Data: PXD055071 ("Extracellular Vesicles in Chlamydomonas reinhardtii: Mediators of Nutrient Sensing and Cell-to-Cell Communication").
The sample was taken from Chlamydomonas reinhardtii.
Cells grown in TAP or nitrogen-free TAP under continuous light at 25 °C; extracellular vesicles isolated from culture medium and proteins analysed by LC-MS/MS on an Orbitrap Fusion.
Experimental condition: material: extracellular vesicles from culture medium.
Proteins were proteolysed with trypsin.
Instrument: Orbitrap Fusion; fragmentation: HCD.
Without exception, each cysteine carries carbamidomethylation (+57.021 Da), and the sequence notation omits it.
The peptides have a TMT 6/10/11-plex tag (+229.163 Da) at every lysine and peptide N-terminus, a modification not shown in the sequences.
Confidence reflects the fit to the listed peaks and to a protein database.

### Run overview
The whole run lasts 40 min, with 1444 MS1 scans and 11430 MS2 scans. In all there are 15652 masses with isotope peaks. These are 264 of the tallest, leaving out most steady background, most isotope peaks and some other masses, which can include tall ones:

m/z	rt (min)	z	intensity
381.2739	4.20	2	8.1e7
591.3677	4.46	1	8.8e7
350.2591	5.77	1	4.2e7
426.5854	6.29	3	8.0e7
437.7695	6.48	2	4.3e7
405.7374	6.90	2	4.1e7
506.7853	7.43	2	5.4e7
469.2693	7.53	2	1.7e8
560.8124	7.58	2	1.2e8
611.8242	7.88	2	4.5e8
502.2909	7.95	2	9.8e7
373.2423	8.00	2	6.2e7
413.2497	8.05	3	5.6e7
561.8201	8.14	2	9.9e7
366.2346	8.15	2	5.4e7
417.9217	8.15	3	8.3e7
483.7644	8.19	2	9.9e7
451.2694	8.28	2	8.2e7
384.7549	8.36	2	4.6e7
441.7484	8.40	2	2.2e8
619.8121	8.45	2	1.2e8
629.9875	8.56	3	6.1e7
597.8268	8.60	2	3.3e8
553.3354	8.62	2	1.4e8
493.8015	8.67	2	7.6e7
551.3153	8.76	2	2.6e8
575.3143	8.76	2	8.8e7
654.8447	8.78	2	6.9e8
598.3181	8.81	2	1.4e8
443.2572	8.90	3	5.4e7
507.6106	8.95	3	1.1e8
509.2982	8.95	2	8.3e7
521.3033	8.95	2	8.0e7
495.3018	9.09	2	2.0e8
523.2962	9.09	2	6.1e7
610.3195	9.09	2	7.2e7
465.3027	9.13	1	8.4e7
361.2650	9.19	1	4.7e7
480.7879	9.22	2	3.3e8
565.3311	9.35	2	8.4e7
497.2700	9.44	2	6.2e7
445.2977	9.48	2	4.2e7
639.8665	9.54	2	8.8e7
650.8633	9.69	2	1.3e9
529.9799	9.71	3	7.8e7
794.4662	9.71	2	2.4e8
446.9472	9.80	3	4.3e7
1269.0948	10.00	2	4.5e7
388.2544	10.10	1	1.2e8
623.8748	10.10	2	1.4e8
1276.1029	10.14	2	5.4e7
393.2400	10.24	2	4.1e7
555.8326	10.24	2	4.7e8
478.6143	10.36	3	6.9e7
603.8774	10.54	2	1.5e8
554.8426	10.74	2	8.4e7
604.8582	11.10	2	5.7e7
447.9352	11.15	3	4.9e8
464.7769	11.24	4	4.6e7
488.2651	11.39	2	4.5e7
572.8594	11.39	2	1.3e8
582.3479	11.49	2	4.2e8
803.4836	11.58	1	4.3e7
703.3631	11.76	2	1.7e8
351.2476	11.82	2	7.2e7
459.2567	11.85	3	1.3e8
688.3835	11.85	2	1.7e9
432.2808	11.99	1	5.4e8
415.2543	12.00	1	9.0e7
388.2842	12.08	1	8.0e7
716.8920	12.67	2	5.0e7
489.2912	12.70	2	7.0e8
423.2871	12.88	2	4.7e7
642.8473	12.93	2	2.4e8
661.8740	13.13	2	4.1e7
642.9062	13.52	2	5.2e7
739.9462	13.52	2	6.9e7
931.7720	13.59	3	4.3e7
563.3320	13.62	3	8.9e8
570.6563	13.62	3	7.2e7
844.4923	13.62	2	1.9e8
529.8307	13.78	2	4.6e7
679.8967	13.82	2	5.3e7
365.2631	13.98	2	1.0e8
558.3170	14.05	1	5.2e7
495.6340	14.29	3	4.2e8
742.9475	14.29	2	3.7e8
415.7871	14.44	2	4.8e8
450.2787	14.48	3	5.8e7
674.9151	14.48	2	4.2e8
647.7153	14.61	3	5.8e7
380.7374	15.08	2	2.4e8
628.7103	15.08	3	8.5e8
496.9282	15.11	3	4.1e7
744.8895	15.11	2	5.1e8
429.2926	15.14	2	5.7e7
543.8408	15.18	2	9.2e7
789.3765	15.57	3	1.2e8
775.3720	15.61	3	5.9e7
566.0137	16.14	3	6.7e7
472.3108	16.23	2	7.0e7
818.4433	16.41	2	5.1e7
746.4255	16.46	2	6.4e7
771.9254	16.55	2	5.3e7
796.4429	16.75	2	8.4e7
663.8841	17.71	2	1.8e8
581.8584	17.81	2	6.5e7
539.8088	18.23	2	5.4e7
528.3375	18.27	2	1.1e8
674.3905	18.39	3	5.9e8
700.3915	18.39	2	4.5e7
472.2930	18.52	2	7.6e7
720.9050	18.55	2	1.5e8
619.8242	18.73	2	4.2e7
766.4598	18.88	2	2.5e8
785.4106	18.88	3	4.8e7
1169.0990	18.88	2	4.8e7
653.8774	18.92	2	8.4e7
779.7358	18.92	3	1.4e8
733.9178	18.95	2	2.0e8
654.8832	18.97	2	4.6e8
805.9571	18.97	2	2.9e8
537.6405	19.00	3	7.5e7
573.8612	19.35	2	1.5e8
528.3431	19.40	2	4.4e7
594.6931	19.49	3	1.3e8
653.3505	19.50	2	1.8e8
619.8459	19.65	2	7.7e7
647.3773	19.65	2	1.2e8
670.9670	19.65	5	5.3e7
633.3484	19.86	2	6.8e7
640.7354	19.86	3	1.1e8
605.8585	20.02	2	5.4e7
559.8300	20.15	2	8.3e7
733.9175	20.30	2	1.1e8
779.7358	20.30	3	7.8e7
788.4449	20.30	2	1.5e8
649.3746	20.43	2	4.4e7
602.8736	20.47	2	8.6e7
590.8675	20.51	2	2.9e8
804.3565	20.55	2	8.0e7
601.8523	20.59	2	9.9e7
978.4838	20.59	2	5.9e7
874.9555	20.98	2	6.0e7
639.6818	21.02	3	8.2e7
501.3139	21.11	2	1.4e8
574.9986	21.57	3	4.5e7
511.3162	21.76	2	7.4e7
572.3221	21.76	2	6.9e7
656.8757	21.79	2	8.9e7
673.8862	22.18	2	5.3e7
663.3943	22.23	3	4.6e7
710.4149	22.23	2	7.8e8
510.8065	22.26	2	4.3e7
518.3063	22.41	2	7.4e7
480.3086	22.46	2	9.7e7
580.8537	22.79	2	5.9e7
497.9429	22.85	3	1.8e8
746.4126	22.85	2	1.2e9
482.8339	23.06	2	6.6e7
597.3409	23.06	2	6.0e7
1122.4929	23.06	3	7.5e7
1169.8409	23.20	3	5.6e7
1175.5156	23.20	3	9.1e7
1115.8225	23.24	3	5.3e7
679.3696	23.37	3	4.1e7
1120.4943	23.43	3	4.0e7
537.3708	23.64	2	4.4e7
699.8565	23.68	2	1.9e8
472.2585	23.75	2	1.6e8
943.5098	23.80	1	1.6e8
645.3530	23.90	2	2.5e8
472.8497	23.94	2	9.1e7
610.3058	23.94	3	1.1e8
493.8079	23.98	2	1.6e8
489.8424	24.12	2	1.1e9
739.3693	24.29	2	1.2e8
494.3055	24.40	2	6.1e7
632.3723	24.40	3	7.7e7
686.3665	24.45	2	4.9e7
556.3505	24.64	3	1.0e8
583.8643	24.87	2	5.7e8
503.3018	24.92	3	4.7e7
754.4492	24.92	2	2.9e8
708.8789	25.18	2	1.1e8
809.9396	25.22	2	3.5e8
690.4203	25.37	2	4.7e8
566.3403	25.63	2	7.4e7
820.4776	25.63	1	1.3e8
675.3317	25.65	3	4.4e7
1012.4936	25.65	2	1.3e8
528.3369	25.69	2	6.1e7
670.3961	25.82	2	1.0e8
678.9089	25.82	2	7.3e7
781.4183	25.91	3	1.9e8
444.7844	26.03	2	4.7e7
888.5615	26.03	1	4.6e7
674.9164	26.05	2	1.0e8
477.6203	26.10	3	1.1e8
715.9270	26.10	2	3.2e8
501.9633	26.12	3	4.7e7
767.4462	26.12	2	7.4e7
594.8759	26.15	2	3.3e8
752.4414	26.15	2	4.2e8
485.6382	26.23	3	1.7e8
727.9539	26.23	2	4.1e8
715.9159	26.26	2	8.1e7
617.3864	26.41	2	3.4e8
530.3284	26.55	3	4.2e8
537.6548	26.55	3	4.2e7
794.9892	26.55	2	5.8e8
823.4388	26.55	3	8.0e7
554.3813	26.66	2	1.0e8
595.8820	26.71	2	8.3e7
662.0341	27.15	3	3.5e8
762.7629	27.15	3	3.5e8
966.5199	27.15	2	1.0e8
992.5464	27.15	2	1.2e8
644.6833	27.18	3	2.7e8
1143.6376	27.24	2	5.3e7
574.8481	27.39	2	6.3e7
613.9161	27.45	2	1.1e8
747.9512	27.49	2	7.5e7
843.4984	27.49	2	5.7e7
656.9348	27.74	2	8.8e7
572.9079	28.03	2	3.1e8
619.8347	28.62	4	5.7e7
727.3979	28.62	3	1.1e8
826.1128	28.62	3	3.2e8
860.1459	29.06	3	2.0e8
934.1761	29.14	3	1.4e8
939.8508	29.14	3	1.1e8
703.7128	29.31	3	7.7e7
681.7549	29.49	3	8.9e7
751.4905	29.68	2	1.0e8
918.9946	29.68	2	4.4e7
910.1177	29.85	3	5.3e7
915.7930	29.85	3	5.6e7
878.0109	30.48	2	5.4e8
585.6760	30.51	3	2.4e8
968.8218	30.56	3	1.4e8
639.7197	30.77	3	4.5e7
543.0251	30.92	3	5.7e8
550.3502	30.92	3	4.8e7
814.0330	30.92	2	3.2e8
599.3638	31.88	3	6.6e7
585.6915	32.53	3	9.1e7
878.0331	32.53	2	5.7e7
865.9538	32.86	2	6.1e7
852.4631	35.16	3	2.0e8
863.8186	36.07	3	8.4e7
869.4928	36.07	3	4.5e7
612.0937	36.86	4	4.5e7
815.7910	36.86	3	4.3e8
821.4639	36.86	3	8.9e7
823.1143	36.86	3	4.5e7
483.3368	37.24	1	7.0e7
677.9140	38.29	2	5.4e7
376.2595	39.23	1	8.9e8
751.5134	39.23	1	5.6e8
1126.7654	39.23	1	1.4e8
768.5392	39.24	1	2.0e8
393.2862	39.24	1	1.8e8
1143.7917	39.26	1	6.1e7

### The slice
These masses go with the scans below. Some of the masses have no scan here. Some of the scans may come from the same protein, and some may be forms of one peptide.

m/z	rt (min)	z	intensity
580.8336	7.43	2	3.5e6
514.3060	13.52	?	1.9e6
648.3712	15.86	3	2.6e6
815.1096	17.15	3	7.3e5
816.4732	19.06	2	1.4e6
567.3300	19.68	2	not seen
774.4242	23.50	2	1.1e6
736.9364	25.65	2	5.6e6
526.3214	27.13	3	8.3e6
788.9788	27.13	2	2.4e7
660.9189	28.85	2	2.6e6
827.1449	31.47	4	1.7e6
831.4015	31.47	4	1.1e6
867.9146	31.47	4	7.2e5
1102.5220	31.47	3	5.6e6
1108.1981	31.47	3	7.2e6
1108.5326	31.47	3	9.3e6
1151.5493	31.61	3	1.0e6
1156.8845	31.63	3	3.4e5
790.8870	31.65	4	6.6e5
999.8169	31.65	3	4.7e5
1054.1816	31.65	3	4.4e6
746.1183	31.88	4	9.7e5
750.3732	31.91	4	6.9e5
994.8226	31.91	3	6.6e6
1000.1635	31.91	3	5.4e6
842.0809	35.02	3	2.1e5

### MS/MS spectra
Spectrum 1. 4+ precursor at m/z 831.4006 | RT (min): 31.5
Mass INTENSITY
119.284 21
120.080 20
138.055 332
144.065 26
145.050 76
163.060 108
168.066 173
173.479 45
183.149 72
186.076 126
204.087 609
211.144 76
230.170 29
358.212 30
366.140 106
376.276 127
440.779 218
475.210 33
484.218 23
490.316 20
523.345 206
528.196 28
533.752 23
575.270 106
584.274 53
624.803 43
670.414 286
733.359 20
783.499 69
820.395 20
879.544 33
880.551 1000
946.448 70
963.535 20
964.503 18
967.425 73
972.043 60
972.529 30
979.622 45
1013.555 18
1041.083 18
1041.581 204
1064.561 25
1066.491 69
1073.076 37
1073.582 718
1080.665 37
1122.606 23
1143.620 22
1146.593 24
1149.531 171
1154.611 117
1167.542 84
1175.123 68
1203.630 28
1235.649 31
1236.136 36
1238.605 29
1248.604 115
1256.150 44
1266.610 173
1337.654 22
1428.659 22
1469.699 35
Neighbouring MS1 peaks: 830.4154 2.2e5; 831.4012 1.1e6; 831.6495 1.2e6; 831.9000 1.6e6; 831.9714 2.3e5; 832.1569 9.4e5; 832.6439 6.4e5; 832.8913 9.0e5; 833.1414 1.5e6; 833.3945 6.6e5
Peak annotations: 376.276 y1 +K | 523.345 y2 +F | 670.414 y3 +F | 783.499 y4 +L | 880.551 y5 +P | 440.779 y5++ | 979.622 y6 +V | 490.316 y6++ | 1080.665 y7 +T | 946.448 b7-H2O | 138.055 HexNAc fragment oxonium | 144.065 HexNAc fragment oxonium | 168.066 HexNAc-2H2O oxonium | 186.076 HexNAc-H2O oxonium | 204.087 HexNAc oxonium | 366.140 HexHexNAc oxonium | 528.196 Hex2HexNAc oxonium | 972.043 Y0++ | 1073.582 Y1++ | 1175.123 Y2++ | 1256.150 Y3++ | 183.149 internal-PL-CO | 211.144 internal-PL | 358.212 internal-PLF | 120.080 imm. F | 230.170 cleaved tag
Possible identities:
- ANDSM(ox)VTVPLFFK, glycosylated (about 1379 Da of glycan, composition uncertain), taking the precursor as the M+1 isotope peak (prob. 90%)
Source protein: Flagellar associated protein (CHLRE_02g077800v5, A0A2K3E0C1)

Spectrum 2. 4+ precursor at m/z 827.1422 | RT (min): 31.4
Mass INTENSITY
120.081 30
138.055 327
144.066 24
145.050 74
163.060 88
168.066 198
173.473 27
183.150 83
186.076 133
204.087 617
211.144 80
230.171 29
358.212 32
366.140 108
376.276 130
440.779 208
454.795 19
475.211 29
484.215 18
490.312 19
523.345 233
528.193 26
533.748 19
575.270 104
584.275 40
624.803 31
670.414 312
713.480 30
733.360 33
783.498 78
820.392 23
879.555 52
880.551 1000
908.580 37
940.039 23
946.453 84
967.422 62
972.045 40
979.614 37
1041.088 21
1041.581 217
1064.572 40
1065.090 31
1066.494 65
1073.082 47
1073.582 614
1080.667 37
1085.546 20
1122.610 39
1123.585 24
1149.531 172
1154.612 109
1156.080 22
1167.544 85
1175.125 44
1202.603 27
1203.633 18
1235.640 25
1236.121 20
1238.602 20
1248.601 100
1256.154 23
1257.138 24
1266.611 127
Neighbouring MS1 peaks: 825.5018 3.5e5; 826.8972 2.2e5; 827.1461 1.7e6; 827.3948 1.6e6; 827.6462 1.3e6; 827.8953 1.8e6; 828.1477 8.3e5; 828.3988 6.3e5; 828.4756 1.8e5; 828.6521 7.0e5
Peak annotations: 376.276 y1 +K | 523.345 y2 +F | 670.414 y3 +F | 783.498 y4 +L | 880.551 y5 +P | 440.779 y5++ | 979.614 y6 +V | 490.312 y6++ | 1080.667 y7 +T | 946.453 b7-H2O | 138.055 HexNAc fragment oxonium | 144.066 HexNAc fragment oxonium | 168.066 HexNAc-2H2O oxonium | 186.076 HexNAc-H2O oxonium | 204.087 HexNAc oxonium | 366.140 HexHexNAc oxonium | 528.193 Hex2HexNAc oxonium | 972.045 Y0++ | 1073.582 Y1++ | 1175.125 Y2++ | 1256.154 Y3++ | 183.150 internal-PL-CO | 211.144 internal-PL | 358.212 internal-PLF | 120.081 imm. F | 230.171 cleaved tag
Possible identities:
- ANDSM(ox)VTVPLFFK with an N-glycan of about 1362 Da, composition not settled (prob. 90%)
Source protein: Flagellar associated protein (CHLRE_02g077800v5, A0A2K3E0C1)

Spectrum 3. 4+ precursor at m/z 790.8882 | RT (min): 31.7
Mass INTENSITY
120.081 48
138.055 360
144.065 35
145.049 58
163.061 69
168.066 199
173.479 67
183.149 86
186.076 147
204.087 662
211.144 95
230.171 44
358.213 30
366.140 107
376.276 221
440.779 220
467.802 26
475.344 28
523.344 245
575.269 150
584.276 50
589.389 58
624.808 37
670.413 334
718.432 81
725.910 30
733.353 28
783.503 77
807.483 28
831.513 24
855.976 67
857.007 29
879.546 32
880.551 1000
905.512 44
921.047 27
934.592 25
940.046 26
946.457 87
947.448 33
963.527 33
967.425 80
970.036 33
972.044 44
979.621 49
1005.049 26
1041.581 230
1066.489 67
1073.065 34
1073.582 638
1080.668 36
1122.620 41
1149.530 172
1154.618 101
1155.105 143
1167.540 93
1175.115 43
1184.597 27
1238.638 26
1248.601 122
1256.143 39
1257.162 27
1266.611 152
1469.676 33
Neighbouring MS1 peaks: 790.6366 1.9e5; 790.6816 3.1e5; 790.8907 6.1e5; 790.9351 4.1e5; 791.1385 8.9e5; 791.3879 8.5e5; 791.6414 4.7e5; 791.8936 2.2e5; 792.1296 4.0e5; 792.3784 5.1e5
Peak annotations: 376.276 y1 +K | 523.344 y2 +F | 670.413 y3 +F | 783.503 y4 +L | 880.551 y5 +P | 440.779 y5++ | 979.621 y6 +V | 1080.668 y7 +T | 946.457 b7-H2O | 138.055 HexNAc fragment oxonium | 144.065 HexNAc fragment oxonium | 168.066 HexNAc-2H2O oxonium | 186.076 HexNAc-H2O oxonium | 204.087 HexNAc oxonium | 366.140 HexHexNAc oxonium | 972.044 Y0++ | 1073.582 Y1++ | 1175.115 Y2++ | 1256.143 Y3++ | 183.149 internal-PL-CO | 211.144 internal-PL | 358.213 internal-PLF | 120.081 imm. F | 230.171 cleaved tag
Possible identities:
- ANDSM(ox)VTVPLFFK, glycosylated (about 1216 Da of glycan, composition uncertain), taking the precursor as the M+1 isotope peak (prob. 90%)
Source protein: Flagellar associated protein (CHLRE_02g077800v5, A0A2K3E0C1)

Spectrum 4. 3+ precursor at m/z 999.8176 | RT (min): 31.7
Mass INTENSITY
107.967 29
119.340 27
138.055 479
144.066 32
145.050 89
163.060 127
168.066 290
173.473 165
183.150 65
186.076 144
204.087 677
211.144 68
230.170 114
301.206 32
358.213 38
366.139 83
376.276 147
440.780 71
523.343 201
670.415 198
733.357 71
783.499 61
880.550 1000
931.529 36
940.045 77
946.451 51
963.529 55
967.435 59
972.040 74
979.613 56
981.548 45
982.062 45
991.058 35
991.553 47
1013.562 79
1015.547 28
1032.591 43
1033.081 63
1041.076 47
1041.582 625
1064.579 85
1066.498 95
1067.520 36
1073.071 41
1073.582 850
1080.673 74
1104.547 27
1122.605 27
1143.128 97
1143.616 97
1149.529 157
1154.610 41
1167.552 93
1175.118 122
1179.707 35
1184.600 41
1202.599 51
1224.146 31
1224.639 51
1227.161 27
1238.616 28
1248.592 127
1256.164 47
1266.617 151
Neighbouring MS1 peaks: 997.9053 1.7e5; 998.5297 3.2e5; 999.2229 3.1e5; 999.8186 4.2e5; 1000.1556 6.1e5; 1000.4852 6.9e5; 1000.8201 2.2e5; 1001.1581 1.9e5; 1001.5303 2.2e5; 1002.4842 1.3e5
Peak annotations: 376.276 y1 +K | 523.343 y2 +F | 670.415 y3 +F | 783.499 y4 +L | 880.550 y5 +P | 440.780 y5++ | 979.613 y6 +V | 1080.673 y7 +T | 301.206 b1 +A | 946.451 b7-H2O | 138.055 HexNAc fragment oxonium | 144.066 HexNAc fragment oxonium | 168.066 HexNAc-2H2O oxonium | 186.076 HexNAc-H2O oxonium | 204.087 HexNAc oxonium | 366.139 HexHexNAc oxonium | 972.040 Y0++ | 1073.582 Y1++ | 1175.118 Y2++ | 1256.164 Y3++ | 183.150 internal-PL-CO | 211.144 internal-PL | 358.213 internal-PLF | 230.170 cleaved tag
Possible identities:
- AN(HexNAc2Hex4)DSM(ox)VTVPLFFK (prob. 90%)
Source protein: Flagellar associated protein (CHLRE_02g077800v5, A0A2K3E0C1)

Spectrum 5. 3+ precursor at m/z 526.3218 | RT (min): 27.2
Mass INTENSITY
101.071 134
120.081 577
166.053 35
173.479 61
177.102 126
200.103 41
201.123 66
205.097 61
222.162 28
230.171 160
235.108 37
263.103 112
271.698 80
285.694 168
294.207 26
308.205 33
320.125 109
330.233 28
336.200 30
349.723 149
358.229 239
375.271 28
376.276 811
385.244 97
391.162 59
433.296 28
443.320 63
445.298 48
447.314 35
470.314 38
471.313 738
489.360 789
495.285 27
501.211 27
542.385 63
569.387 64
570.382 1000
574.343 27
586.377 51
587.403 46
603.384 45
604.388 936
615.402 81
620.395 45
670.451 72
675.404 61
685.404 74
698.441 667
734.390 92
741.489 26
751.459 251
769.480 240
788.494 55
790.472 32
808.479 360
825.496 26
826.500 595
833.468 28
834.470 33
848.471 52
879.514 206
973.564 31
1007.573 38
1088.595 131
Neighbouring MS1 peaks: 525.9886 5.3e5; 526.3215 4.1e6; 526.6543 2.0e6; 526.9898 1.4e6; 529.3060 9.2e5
Peak annotations: 376.276 y1 +K | 489.360 y2 +L | 604.388 y3 +D | 751.459 y4 +F | 808.479 y5 +G | 879.514 y6 +A | 1007.573 y7 +Q | 358.229 b1 +Q | 471.313 b2 +L | 570.382 b3 +V | 698.441 b4 +Q | 769.480 b5 +A | 826.500 b6 +G | 973.564 b7 +F | 1088.595 b8 +D | 586.377 y3-H2O | 790.472 y5-H2O | 495.285 y7-H2O++ | 330.233 a1 | 443.320 a2 | 542.385 a3 | 177.102 internal-GF-CO | 200.103 internal-QA | 205.097 internal-GF | 235.108 internal-FD-CO | 263.103 internal-FD | 320.125 internal-GFD | 391.162 internal-AGFD | 101.071 imm. Q | 120.081 imm. F | 230.171 cleaved tag
Possible identities:
- QLVQAGFDLK (prob. 99%)
Source protein: Flagellar associated protein (CHLRE_02g077800v5, A0A2K3E0C1)

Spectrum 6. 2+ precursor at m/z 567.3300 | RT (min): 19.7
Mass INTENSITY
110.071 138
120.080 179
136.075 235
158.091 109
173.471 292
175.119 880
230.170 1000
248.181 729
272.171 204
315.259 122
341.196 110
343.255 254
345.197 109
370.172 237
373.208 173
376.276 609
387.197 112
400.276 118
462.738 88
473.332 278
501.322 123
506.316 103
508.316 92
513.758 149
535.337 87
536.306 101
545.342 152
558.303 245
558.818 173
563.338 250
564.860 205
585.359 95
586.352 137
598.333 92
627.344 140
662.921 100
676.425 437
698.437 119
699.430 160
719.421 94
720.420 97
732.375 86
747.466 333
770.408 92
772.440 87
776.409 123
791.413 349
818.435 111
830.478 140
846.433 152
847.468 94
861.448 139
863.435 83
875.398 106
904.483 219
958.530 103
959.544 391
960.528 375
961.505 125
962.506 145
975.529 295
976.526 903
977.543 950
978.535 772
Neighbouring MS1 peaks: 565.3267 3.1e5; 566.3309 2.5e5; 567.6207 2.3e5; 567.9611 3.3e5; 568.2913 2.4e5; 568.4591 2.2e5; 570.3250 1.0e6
Peak annotations: 175.119 y1 +R | 387.197 y3 +PD | 791.413 y7 | 343.255 b1 +L | 400.276 b2 +G | 563.338 b3 +Y | 676.425 b4 +L | 747.466 b5 +A | 959.544 b7 +PD | 158.091 y1-NH3 | 370.172 y3-NH3 | 315.259 a1 | 535.337 a3 | 558.818 precursor-NH3++ | 136.075 imm. Y | 230.170 cleaved tag
Possible identities:
- LGYLAPDR (prob. 55%)
- none of these (prob. 45%)
Source protein: Antiviral helicase (CHLRE_11g482483v5, A0A2K3D8T8), if the peptide is right

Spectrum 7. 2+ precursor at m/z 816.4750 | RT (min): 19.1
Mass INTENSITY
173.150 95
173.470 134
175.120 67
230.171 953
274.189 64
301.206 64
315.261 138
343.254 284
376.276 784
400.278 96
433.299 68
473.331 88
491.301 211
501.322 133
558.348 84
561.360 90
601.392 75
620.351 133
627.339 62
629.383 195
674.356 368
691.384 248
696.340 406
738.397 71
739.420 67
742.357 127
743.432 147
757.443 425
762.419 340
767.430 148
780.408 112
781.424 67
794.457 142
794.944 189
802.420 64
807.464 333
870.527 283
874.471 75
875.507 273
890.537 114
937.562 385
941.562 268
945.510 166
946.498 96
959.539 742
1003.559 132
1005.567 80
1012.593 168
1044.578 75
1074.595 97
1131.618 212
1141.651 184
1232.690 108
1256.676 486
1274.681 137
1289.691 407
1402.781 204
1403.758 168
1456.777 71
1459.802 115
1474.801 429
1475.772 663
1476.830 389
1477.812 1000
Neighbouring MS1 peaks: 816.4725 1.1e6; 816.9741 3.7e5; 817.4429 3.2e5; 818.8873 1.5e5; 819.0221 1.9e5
Peak annotations: 376.276 y1 +K | 491.301 y2 +D | 620.351 y3 +E | 691.384 y4 +A | 762.419 y5 +A | 875.507 y6 +L | 1003.559 y7 +Q | 1074.595 y8 +A | 1131.618 y9 +G | 1232.690 y10 +T | 1289.691 y11 +G | 343.254 b1 +L | 400.278 b2 +G | 501.322 b3 +T | 558.348 b4 +G | 629.383 b5 +A | 757.443 b6 +Q | 870.527 b7 +L | 941.562 b8 +A | 1012.593 b9 +A | 1141.651 b10 +E | 1256.676 b11 +D | 674.356 y4-NH3 | 739.420 b6-H2O | 315.261 a1 | 473.331 a3 | 601.392 a5 | 807.464 precursor-H2O++ | 230.171 cleaved tag
Possible identities:
- LGTGAQLAAEDK (prob. 99%)
Source protein: Uncharacterized protein (CHLRE_06g298350v5, A8IP37)

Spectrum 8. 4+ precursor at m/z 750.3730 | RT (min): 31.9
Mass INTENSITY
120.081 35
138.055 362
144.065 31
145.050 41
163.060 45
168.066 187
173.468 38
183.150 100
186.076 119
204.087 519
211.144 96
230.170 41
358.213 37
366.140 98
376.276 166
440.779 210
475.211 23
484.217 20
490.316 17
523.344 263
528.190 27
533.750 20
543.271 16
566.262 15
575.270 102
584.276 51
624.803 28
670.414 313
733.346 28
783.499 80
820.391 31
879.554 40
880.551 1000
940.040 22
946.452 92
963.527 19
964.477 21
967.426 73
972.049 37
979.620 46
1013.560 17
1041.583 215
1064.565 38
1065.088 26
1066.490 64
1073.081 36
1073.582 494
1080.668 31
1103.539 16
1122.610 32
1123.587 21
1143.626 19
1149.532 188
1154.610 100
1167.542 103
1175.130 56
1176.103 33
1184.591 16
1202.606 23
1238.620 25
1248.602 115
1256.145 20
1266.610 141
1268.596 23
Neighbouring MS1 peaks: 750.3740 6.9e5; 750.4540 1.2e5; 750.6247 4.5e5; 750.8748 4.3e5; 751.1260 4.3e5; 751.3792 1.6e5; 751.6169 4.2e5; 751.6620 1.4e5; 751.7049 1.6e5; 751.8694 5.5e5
Peak annotations: 376.276 y1 +K | 523.344 y2 +F | 670.414 y3 +F | 783.499 y4 +L | 880.551 y5 +P | 440.779 y5++ | 979.620 y6 +V | 490.316 y6++ | 1080.668 y7 +T | 946.452 b7-H2O | 138.055 HexNAc fragment oxonium | 144.065 HexNAc fragment oxonium | 168.066 HexNAc-2H2O oxonium | 186.076 HexNAc-H2O oxonium | 204.087 HexNAc oxonium | 366.140 HexHexNAc oxonium | 528.190 Hex2HexNAc oxonium | 972.049 Y0++ | 1073.582 Y1++ | 1175.130 Y2++ | 1256.145 Y3++ | 183.150 internal-PL-CO | 211.144 internal-PL | 358.213 internal-PLF | 120.081 imm. F | 230.170 cleaved tag
Possible identities:
- ANDSM(ox)VTVPLFFK with an N-glycan of about 1054 Da, composition not settled, taking the precursor as the M+1 isotope peak (prob. 90%)
Source protein: Flagellar associated protein (CHLRE_02g077800v5, A0A2K3E0C1)

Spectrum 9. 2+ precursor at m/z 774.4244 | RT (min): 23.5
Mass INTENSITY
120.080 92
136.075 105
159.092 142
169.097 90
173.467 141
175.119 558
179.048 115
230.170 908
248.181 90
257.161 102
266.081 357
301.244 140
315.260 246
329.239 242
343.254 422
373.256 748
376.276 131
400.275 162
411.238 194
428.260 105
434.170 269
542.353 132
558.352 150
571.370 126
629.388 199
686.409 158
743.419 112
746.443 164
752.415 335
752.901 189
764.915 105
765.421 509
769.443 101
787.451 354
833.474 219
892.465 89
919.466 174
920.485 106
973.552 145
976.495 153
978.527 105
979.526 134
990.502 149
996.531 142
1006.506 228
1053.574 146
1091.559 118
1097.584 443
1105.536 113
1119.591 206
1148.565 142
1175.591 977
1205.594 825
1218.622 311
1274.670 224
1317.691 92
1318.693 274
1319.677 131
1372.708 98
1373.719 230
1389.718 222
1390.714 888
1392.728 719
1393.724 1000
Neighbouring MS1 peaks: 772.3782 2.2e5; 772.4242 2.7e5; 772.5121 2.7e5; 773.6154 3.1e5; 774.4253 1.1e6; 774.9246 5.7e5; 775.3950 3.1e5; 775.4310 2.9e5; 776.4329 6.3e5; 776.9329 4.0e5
Peak annotations: 175.119 y1 +R | 373.256 y3 +VV | 919.466 y8 | 990.502 y9 +A | 1091.559 y10 +T | 1148.565 y11 +G | 1205.594 y12 +G | 343.254 b1 +L | 400.275 b2 +G | 558.352 b4 +GT | 629.388 b5 +A | 686.409 b6 +G | 787.451 b7 +T | 1175.591 b10 +WSD | 1274.670 b11 +V | 1373.719 b12 +V | 257.161 y2-NH3 | 769.443 b7-H2O | 315.260 a1 | 765.421 precursor-H2O++ | 159.092 imm. W | 230.170 cleaved tag
Possible identities:
- LGGTAGTWSDVVR (prob. 99%)
Source protein: Adrenodoxin reductase (EZY10, A2PZC1)

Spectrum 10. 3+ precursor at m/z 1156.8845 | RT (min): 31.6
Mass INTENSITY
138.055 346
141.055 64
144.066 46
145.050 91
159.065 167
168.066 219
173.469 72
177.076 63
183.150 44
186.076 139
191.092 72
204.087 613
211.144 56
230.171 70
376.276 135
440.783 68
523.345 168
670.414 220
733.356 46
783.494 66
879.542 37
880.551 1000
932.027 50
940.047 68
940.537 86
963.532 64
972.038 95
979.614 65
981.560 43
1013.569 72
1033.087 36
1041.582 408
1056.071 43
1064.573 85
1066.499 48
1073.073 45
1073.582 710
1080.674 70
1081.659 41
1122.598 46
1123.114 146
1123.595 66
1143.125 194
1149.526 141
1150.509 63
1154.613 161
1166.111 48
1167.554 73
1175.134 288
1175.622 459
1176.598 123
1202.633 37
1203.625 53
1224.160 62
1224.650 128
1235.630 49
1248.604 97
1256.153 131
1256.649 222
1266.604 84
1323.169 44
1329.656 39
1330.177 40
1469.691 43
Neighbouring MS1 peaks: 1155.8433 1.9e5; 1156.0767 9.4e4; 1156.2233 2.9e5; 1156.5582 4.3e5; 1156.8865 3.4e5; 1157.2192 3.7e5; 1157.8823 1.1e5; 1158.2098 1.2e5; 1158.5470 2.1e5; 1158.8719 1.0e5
Peak annotations: 376.276 y1 +K | 523.345 y2 +F | 670.414 y3 +F | 783.494 y4 +L | 880.551 y5 +P | 440.783 y5++ | 979.614 y6 +V | 1080.674 y7 +T | 1256.649 b10-NH3 | 138.055 HexNAc fragment oxonium | 144.066 HexNAc fragment oxonium | 168.066 HexNAc-2H2O oxonium | 186.076 HexNAc-H2O oxonium | 204.087 HexNAc oxonium | 972.038 Y0++ | 1073.582 Y1++ | 1175.134 Y2++ | 1256.153 Y3++ | 183.150 internal-PL-CO | 211.144 internal-PL | 230.171 cleaved tag
Possible identities:
- ANDSM(ox)VTVPLFFK, glycosylated (about 1525 Da of glycan, composition uncertain), taking the precursor as the M+1 isotope peak (prob. 90%)
Source protein: Flagellar associated protein (CHLRE_02g077800v5, A0A2K3E0C1)

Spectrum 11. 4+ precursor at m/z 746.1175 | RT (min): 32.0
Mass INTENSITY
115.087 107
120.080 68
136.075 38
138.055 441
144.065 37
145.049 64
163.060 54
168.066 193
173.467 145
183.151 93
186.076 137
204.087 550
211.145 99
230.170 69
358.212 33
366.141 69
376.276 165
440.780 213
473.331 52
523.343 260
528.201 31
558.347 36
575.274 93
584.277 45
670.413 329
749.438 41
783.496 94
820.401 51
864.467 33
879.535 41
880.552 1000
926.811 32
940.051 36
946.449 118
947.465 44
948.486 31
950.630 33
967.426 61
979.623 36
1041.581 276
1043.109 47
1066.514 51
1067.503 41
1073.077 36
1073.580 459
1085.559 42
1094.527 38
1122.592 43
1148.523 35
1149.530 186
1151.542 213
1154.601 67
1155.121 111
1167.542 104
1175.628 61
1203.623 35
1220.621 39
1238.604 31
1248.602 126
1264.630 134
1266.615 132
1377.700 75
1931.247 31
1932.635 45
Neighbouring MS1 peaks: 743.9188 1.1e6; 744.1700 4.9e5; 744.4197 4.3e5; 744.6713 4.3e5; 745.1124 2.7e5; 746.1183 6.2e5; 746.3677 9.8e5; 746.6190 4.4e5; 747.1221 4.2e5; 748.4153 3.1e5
Peak annotations: no ion series assigned
Possible identities: unknown

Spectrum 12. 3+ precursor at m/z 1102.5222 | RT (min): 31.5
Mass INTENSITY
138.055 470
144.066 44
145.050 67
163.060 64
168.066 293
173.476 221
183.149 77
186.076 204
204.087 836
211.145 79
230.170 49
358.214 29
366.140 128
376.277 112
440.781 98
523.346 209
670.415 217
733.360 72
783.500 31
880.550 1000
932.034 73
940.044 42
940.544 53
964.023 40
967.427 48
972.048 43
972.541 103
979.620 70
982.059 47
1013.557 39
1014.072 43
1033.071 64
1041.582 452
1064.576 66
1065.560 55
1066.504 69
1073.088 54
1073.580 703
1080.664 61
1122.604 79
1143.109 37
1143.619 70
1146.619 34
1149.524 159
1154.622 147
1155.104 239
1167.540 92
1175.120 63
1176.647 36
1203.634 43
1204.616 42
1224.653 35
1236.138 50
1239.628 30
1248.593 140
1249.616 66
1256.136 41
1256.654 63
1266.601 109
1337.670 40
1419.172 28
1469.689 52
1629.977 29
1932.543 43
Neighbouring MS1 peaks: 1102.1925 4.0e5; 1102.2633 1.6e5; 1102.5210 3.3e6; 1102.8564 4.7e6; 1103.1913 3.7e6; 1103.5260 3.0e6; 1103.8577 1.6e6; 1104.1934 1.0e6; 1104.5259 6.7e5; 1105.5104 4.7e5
Peak annotations: 376.277 y1 +K | 523.346 y2 +F | 670.415 y3 +F | 783.500 y4 +L | 880.550 y5 +P | 440.781 y5++ | 979.620 y6 +V | 1080.664 y7 +T | 1256.654 b10-NH3 | 138.055 HexNAc fragment oxonium | 144.066 HexNAc fragment oxonium | 168.066 HexNAc-2H2O oxonium | 186.076 HexNAc-H2O oxonium | 204.087 HexNAc oxonium | 366.140 HexHexNAc oxonium | 972.048 Y0++ | 1073.580 Y1++ | 1146.619 Y1+Fuc++ | 1175.120 Y2++ | 1256.136 Y3++ | 183.149 internal-PL-CO | 211.145 internal-PL | 358.214 internal-PLF | 230.170 cleaved tag
Possible identities:
- AN(HexNAc2Hex5Fuc1)DSM(ox)VTVPLFFK (prob. 90%)
Source protein: Flagellar associated protein (CHLRE_02g077800v5, A0A2K3E0C1)

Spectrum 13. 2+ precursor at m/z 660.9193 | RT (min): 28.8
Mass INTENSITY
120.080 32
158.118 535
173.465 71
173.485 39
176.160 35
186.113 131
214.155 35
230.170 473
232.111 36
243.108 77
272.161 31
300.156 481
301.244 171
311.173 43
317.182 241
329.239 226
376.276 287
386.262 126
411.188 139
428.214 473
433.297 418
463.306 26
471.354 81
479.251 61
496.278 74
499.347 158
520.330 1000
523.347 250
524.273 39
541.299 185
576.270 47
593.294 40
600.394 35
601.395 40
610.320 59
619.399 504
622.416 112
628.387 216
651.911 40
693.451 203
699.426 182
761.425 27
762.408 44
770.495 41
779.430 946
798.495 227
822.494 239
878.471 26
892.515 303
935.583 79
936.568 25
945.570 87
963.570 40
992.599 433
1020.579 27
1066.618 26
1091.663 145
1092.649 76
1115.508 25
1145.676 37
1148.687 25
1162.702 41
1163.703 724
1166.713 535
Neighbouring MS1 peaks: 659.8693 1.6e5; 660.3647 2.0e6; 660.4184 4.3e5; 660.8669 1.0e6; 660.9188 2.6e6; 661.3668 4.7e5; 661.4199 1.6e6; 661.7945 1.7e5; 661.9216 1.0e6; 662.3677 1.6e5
Peak annotations: 376.276 y1 +K | 523.347 y2 +F | 622.416 y3 +V | 693.451 y4 +A | 822.494 y5 +E | 935.583 y6 +I | 992.599 y7 +G | 329.239 b1 +V | 386.262 b2 +G | 499.347 b3 +I | 628.387 b4 +E | 699.426 b5 +A | 798.495 b6 +V | 945.570 b7 +F | 301.244 a1 | 471.354 a3 | 600.394 a4 | 770.495 a6 | 651.911 precursor-H2O++ | 300.156 internal-GIE | 120.080 imm. F | 230.170 cleaved tag
Possible identities:
- VGIEAVFK (prob. 99%)
Source protein: acetylglutamate kinase (CHLRE_01g015000v5, A8HPI1)

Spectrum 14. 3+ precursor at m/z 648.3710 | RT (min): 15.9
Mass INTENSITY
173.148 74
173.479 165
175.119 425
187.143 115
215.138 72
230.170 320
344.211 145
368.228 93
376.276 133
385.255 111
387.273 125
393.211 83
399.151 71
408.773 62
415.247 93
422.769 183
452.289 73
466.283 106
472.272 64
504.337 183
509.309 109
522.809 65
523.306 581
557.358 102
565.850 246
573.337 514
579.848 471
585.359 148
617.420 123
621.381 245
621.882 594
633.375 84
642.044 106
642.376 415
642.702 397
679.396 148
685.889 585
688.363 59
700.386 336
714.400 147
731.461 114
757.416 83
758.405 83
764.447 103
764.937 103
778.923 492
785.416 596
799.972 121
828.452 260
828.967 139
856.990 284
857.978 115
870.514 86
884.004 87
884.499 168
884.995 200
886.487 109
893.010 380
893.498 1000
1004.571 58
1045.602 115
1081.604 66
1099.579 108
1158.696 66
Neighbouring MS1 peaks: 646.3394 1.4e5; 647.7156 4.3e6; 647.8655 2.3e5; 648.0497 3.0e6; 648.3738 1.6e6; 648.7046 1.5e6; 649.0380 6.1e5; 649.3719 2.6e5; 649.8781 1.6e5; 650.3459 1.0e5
Peak annotations: 175.119 y1 +R | 387.273 y3 +VL | 573.337 y5 +GE | 688.363 y6 +D | 785.416 y7 +P | 393.211 y7++ | 1099.579 y10 +SNL | 422.769 b3++ +KQE | 466.283 b4++ +S | 1045.602 b5 +N | 523.306 b5++ | 1158.696 b6 +L | 579.848 b6++ | 685.889 b8++ +PD | 714.400 b9++ +G | 778.923 b10++ +E | 828.452 b11++ +V | 884.995 b12++ +L | 642.702 precursor-NH3+++ | 399.151 internal-PDGE | 230.170 cleaved tag
Possible identities:
- KQESNLPDGEVLR (prob. 99%)
Source protein: Uncharacterized protein (CHLRE_06g298350v5, A8IP37)

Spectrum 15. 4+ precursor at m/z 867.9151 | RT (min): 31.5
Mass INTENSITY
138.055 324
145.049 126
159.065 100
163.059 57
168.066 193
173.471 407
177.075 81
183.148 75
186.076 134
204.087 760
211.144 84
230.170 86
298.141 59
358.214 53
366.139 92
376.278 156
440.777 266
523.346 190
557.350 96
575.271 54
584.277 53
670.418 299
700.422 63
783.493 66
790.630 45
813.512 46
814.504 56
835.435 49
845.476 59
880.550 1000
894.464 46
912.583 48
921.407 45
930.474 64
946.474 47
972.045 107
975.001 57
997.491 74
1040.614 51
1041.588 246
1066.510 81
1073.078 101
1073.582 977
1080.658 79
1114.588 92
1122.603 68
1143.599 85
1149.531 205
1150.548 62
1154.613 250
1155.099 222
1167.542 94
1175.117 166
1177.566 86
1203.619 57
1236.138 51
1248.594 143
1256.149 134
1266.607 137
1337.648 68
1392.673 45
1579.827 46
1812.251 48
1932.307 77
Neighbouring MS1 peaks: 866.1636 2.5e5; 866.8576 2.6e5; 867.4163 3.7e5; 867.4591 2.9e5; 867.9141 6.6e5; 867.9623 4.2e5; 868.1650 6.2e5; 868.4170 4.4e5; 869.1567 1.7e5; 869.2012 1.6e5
Peak annotations: 376.278 y1 +K | 523.346 y2 +F | 670.418 y3 +F | 783.493 y4 +L | 880.550 y5 +P | 440.777 y5++ | 1080.658 y7 +TV | 138.055 HexNAc fragment oxonium | 168.066 HexNAc-2H2O oxonium | 186.076 HexNAc-H2O oxonium | 204.087 HexNAc oxonium | 366.139 HexHexNAc oxonium | 972.045 Y0++ | 1073.582 Y1++ | 1175.117 Y2++ | 1256.149 Y3++ | 183.148 internal-PL-CO | 211.144 internal-PL | 358.214 internal-PLF | 230.170 cleaved tag
Possible identities:
- ANDSM(ox)VTVPLFFK plus an N-glycan near 1525 Da; its composition is open, taking the precursor as the M+1 isotope peak (prob. 90%)
Source protein: Flagellar associated protein (CHLRE_02g077800v5, A0A2K3E0C1)

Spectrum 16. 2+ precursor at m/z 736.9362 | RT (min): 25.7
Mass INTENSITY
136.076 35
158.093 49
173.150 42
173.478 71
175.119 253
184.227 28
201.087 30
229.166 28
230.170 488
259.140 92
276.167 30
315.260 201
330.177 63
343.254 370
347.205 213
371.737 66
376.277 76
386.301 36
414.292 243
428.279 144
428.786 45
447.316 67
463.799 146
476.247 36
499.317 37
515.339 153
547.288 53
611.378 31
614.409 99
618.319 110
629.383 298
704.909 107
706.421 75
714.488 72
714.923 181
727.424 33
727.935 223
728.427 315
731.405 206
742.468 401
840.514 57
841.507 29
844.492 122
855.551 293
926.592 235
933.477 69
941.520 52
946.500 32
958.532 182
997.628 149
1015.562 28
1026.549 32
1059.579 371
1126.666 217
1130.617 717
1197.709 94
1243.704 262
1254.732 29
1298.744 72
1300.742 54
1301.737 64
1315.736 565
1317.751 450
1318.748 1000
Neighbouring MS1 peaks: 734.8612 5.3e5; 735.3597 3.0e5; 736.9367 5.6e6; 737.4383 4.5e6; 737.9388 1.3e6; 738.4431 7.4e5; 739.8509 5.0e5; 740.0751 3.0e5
Peak annotations: 175.119 y1 +R | 276.167 y2 +T | 347.205 y3 +A | 476.247 y4 +E | 547.288 y5 +A | 618.319 y6 +A | 731.405 y7 +L | 844.492 y8 +I | 958.532 y9 +N | 1059.579 y10 +T | 1130.617 y11 +A | 343.254 b1 +L | 414.292 b2 +A | 515.339 b3 +T | 629.383 b4 +N | 742.468 b5 +I | 855.551 b6 +L | 926.592 b7 +A | 997.628 b8 +A | 1126.666 b9 +E | 1197.709 b10 +A | 1298.744 b11 +T | 158.093 y1-NH3 | 259.140 y2-NH3 | 330.177 y3-NH3 | 611.378 b4-H2O | 315.260 a1 | 386.301 a2 | 727.935 precursor-H2O++ | 728.427 precursor-NH3++ | 201.087 internal-AE | 230.170 cleaved tag
Possible identities:
- LATNILAAEATR (prob. 99%)
Source protein: Uncharacterized protein (CHLRE_06g298350v5, A8IP37)

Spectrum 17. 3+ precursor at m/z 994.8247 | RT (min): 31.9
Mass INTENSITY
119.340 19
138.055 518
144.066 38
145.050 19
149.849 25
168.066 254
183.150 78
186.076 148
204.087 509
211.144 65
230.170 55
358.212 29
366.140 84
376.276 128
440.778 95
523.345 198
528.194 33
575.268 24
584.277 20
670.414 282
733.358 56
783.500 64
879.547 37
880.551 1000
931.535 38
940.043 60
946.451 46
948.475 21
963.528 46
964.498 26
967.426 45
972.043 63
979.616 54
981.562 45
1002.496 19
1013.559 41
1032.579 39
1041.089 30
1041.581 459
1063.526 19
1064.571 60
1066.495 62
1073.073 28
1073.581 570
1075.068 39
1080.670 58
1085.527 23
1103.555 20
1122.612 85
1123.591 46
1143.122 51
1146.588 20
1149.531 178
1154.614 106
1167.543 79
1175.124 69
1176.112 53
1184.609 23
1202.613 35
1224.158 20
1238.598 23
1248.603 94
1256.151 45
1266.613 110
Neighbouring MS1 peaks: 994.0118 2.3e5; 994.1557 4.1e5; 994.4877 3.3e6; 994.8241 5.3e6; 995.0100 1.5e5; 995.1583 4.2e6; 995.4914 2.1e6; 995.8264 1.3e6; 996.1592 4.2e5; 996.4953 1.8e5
Peak annotations: 376.276 y1 +K | 523.345 y2 +F | 670.414 y3 +F | 783.500 y4 +L | 880.551 y5 +P | 440.778 y5++ | 979.616 y6 +V | 1080.670 y7 +T | 1063.526 b8 | 946.451 b7-H2O | 138.055 HexNAc fragment oxonium | 144.066 HexNAc fragment oxonium | 168.066 HexNAc-2H2O oxonium | 186.076 HexNAc-H2O oxonium | 204.087 HexNAc oxonium | 366.140 HexHexNAc oxonium | 528.194 Hex2HexNAc oxonium | 972.043 Y0++ | 1073.581 Y1++ | 1175.124 Y2++ | 1256.151 Y3++ | 183.150 internal-PL-CO | 211.144 internal-PL | 358.212 internal-PLF | 230.170 cleaved tag
Possible identities:
- ANDSM(ox)VTVPLFFK carrying about 1038 Da of N-glycan of unsettled composition, taking the precursor as the M+1 isotope peak (prob. 90%)
Source protein: Flagellar associated protein (CHLRE_02g077800v5, A0A2K3E0C1)

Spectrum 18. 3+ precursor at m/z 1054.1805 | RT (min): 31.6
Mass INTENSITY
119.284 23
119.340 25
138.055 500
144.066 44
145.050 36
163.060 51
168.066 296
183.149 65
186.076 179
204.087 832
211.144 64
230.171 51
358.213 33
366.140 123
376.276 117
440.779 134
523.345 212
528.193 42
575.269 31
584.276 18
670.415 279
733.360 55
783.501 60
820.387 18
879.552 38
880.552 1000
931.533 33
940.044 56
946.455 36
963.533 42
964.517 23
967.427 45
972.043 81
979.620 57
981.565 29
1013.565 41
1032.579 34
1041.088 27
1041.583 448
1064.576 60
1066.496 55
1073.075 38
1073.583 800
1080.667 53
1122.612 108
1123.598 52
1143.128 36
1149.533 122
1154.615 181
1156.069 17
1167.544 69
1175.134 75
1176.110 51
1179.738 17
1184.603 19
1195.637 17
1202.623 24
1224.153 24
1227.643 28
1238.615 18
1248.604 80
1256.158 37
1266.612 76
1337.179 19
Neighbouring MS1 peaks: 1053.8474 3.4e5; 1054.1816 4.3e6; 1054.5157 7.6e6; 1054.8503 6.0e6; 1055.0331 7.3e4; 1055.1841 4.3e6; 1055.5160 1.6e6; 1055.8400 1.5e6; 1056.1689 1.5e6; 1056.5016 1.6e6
Peak annotations: 376.276 y1 +K | 523.345 y2 +F | 670.415 y3 +F | 783.501 y4 +L | 880.552 y5 +P | 440.779 y5++ | 979.620 y6 +V | 1080.667 y7 +T | 1179.738 y8 +V | 946.455 b7-H2O | 138.055 HexNAc fragment oxonium | 144.066 HexNAc fragment oxonium | 168.066 HexNAc-2H2O oxonium | 186.076 HexNAc-H2O oxonium | 204.087 HexNAc oxonium | 366.140 HexHexNAc oxonium | 528.193 Hex2HexNAc oxonium | 972.043 Y0++ | 1073.583 Y1++ | 1256.158 Y3++ | 1337.179 Y4++ | 183.149 internal-PL-CO | 211.144 internal-PL | 358.213 internal-PLF | 230.171 cleaved tag
Possible identities:
- ANDSM(ox)VTVPLFFK with an N-glycan of about 1216 Da, composition not settled, taking the precursor as the M+1 isotope peak (prob. 90%)
Source protein: Flagellar associated protein (CHLRE_02g077800v5, A0A2K3E0C1)

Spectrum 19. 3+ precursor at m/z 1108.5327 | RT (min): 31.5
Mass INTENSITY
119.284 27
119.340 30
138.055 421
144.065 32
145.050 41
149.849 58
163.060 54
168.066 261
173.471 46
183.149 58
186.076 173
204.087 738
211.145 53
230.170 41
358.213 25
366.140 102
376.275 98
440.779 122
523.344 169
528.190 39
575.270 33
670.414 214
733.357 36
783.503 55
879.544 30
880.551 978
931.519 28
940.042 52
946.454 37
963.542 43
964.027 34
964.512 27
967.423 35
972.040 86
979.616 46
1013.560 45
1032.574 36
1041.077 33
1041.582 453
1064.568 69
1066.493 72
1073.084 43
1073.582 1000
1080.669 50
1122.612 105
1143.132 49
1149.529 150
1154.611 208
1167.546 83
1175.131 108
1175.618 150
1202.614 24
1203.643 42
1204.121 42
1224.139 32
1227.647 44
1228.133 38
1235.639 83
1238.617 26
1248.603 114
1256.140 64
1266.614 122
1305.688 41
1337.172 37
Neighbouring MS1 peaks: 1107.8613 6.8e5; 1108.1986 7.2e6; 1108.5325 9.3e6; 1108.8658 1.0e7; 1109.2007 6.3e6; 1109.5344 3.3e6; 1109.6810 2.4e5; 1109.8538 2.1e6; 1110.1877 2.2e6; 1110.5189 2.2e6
Peak annotations: 376.275 y1 +K | 523.344 y2 +F | 670.414 y3 +F | 783.503 y4 +L | 880.551 y5 +P | 440.779 y5++ | 979.616 y6 +V | 1080.669 y7 +T | 946.454 b7-H2O | 138.055 HexNAc fragment oxonium | 144.065 HexNAc fragment oxonium | 168.066 HexNAc-2H2O oxonium | 186.076 HexNAc-H2O oxonium | 204.087 HexNAc oxonium | 366.140 HexHexNAc oxonium | 528.190 Hex2HexNAc oxonium | 972.040 Y0++ | 1073.582 Y1++ | 1175.131 Y2++ | 1256.140 Y3++ | 1337.172 Y4++ | 183.149 internal-PL-CO | 211.145 internal-PL | 358.213 internal-PLF | 230.170 cleaved tag
Possible identities:
- ANDSM(ox)VTVPLFFK carrying about 1379 Da of N-glycan of unsettled composition, taking the precursor as the M+2 isotope peak (prob. 90%)
Source protein: Flagellar associated protein (CHLRE_02g077800v5, A0A2K3E0C1)

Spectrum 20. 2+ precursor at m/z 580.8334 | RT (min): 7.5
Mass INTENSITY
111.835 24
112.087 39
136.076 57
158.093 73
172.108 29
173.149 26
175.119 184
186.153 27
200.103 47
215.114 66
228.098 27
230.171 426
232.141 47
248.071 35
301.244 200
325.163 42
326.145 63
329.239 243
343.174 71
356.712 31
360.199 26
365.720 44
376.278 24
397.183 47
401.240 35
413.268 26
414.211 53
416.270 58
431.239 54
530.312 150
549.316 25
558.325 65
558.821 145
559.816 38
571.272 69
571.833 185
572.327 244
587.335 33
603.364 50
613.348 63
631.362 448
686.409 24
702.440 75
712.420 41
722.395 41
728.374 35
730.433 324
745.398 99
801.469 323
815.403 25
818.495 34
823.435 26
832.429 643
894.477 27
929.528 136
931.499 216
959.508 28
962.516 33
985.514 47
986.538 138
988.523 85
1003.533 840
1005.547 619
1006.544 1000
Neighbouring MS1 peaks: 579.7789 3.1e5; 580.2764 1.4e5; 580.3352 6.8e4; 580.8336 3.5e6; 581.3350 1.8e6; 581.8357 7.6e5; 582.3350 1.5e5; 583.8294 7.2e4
Peak annotations: 175.119 y1 +R | 232.141 y2 +G | 360.199 y3 +Q | 431.239 y4 +A | 745.398 y7 +NTV | 832.429 y8 +S | 329.239 b1 +V | 416.270 b2 +S | 530.312 b3 +N | 631.362 b4 +T | 730.433 b5 +V | 801.469 b6 +A | 929.528 b7 +Q | 158.093 y1-NH3 | 215.114 y2-NH3 | 343.174 y3-NH3 | 414.211 y4-NH3 | 728.374 y7-NH3 | 815.403 y8-NH3 | 613.348 b4-H2O | 712.420 b5-H2O | 301.244 a1 | 603.364 a4 | 702.440 a5 | 571.833 precursor-H2O++ | 172.108 internal-AQ-CO | 200.103 internal-AQ | 112.087 imm. R-NH3 | 230.171 cleaved tag
Possible identities:
- VSNTVAQGR (prob. 99%)
Source protein: Adrenodoxin reductase (EZY10, A2PZC1)

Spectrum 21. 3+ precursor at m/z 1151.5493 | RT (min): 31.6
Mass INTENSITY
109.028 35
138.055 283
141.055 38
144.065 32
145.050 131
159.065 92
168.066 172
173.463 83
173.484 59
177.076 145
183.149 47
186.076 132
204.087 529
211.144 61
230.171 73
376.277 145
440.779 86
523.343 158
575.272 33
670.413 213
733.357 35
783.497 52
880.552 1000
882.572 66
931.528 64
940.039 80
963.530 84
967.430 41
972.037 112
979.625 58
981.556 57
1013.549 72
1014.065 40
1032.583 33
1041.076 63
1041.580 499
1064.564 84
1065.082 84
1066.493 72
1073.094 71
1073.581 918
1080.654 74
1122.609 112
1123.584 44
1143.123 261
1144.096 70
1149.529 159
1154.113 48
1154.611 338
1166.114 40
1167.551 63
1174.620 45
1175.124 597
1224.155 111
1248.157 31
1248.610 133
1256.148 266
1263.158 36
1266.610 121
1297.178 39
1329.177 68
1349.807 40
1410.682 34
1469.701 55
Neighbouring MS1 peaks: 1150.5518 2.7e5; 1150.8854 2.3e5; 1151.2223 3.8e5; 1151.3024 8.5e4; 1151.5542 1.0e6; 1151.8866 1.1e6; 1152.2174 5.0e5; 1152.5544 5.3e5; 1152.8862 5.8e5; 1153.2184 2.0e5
Peak annotations: 376.277 y1 +K | 523.343 y2 +F | 670.413 y3 +F | 783.497 y4 +L | 880.552 y5 +P | 440.779 y5++ | 979.625 y6 +V | 138.055 HexNAc fragment oxonium | 144.065 HexNAc fragment oxonium | 168.066 HexNAc-2H2O oxonium | 186.076 HexNAc-H2O oxonium | 204.087 HexNAc oxonium | 1248.157 Y3++ | 1329.177 Y4++ | 230.171 cleaved tag
Possible identities:
- ANDSMVTVPLFFK, glycosylated (about 1525 Da of glycan, composition uncertain), taking the precursor as the M+1 isotope peak (prob. 90%)
Source protein: Flagellar associated protein (CHLRE_02g077800v5, A0A2K3E0C1)

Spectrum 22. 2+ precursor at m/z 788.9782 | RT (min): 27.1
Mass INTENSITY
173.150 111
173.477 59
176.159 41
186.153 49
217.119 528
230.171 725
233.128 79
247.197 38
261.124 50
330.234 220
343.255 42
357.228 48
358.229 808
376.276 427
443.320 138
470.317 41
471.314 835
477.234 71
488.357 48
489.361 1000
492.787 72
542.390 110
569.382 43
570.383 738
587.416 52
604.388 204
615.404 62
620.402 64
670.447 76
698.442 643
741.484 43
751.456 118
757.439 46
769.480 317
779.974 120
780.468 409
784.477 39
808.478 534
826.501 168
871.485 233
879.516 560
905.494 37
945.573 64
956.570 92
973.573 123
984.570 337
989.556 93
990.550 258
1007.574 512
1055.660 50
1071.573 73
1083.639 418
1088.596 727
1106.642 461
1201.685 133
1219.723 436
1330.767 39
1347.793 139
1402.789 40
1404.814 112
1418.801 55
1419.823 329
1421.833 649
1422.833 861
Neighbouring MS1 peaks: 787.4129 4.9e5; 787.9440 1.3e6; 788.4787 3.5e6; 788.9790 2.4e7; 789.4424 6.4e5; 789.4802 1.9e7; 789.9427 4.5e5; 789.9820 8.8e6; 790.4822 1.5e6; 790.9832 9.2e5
Same neutral mass as scan 5, in a different charge state and at about the same time. The peaks in common include that scan's b8, y1, y2, y3, y4, y5, y6 and y7.
Peak annotations: 376.276 y1 +K | 489.361 y2 +L | 604.388 y3 +D | 751.456 y4 +F | 808.478 y5 +G | 879.516 y6 +A | 1007.574 y7 +Q | 1106.642 y8 +V | 1219.723 y9 +L | 358.229 b1 +Q | 471.314 b2 +L | 570.383 b3 +V | 698.442 b4 +Q | 769.480 b5 +A | 826.501 b6 +G | 973.573 b7 +F | 1088.596 b8 +D | 1201.685 b9 +L | 989.556 y7-H2O | 990.550 y7-NH3 | 1071.573 b8-NH3 | 330.234 a1 | 443.320 a2 | 542.390 a3 | 670.447 a4 | 741.484 a5 | 945.573 a7 | 779.974 precursor-H2O++ | 780.468 precursor-NH3++ | 230.171 cleaved tag
Possible identities:
- QLVQAGFDLK (prob. 99%)
Source protein: Flagellar associated protein (CHLRE_02g077800v5, A0A2K3E0C1)

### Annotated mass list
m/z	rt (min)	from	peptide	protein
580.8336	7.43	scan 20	VSNTVAQGR	EZY10
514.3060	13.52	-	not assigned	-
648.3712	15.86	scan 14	KQESNLPDGEVLR	Uncharacterized protein (A8IP37)
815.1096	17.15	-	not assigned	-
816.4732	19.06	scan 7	LGTGAQLAAEDK	Uncharacterized protein (A8IP37)
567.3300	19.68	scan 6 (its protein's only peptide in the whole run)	LGYLAPDR (uncertain)	Antiviral helicase (A0A2K3D8T8), if the peptide is right (rests on one peptide)
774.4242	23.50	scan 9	LGGTAGTWSDVVR	EZY10
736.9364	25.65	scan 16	LATNILAAEATR	Uncharacterized protein (A8IP37)
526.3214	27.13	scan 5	QLVQAGFDLK	Flagellar associated protein (A0A2K3E0C1)
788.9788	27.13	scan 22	QLVQAGFDLK	Flagellar associated protein (A0A2K3E0C1)
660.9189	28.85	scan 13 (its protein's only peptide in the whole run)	VGIEAVFK	acetylglutamate kinase (A8HPI1) (rests on one peptide)
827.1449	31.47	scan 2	ANDSM(ox)VTVPLFFK with an N-glycan of about 1362 Da, composition not settled	Flagellar associated protein (A0A2K3E0C1)
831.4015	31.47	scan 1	ANDSM(ox)VTVPLFFK plus an N-glycan near 1379 Da; its composition is open, taking the precursor as the M+1 isotope peak	Flagellar associated protein (A0A2K3E0C1)
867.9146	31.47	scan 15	ANDSM(ox)VTVPLFFK with an N-glycan of about 1525 Da, composition not settled, taking the precursor as the M+1 isotope peak	Flagellar associated protein (A0A2K3E0C1)
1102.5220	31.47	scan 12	AN(HexNAc2Hex5Fuc1)DSM(ox)VTVPLFFK	Flagellar associated protein (A0A2K3E0C1)
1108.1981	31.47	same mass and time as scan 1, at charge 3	ANDSM(ox)VTVPLFFK, glycosylated (about 1379 Da of glycan, composition uncertain), taking the precursor as the M+1 isotope peak	Flagellar associated protein (A0A2K3E0C1)
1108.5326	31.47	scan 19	ANDSM(ox)VTVPLFFK carrying about 1379 Da of N-glycan of unsettled composition, taking the precursor as the M+2 isotope peak	Flagellar associated protein (A0A2K3E0C1)
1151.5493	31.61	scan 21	ANDSMVTVPLFFK carrying about 1525 Da of N-glycan of unsettled composition, taking the precursor as the M+1 isotope peak	Flagellar associated protein (A0A2K3E0C1)
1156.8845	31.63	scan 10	ANDSM(ox)VTVPLFFK plus an N-glycan near 1525 Da; its composition is open, taking the precursor as the M+1 isotope peak	Flagellar associated protein (A0A2K3E0C1)
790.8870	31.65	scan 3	ANDSM(ox)VTVPLFFK carrying about 1216 Da of N-glycan of unsettled composition, taking the precursor as the M+1 isotope peak	Flagellar associated protein (A0A2K3E0C1)
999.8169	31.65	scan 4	AN(HexNAc2Hex4)DSM(ox)VTVPLFFK	Flagellar associated protein (A0A2K3E0C1)
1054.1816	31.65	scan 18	ANDSM(ox)VTVPLFFK carrying about 1216 Da of N-glycan of unsettled composition, taking the precursor as the M+1 isotope peak	Flagellar associated protein (A0A2K3E0C1)
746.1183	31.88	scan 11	not assigned	-
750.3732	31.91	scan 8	ANDSM(ox)VTVPLFFK plus an N-glycan near 1054 Da; its composition is open, taking the precursor as the M+1 isotope peak	Flagellar associated protein (A0A2K3E0C1)
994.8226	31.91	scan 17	ANDSM(ox)VTVPLFFK plus an N-glycan near 1038 Da; its composition is open, taking the precursor as the M+1 isotope peak	Flagellar associated protein (A0A2K3E0C1)
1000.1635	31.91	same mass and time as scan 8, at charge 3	ANDSM(ox)VTVPLFFK, glycosylated (about 1054 Da of glycan, composition uncertain), taking the precursor as the M+1 isotope peak	Flagellar associated protein (A0A2K3E0C1)
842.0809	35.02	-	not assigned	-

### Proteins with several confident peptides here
- Scans 1, 2, 3, 4, 5, 8, 10, 12, 15, 17, 18, 19, 21 and 22: 2 peptides of Flagellar associated protein (CHLRE_02g077800v5, A0A2K3E0C1). These scans cover residues 54-63 and 663-675 of its 813 residues.
- Scans 7, 14 and 16: 3 peptides of Uncharacterized protein (CHLRE_06g298350v5, A8IP37). These scans cover residues 86-97, 100-111 and 294-306 of its 425 residues.
- Scans 9 and 20: 2 peptides of Adrenodoxin reductase (EZY10, A2PZC1). These scans cover residues 129-137 and 381-393 of its 504 residues.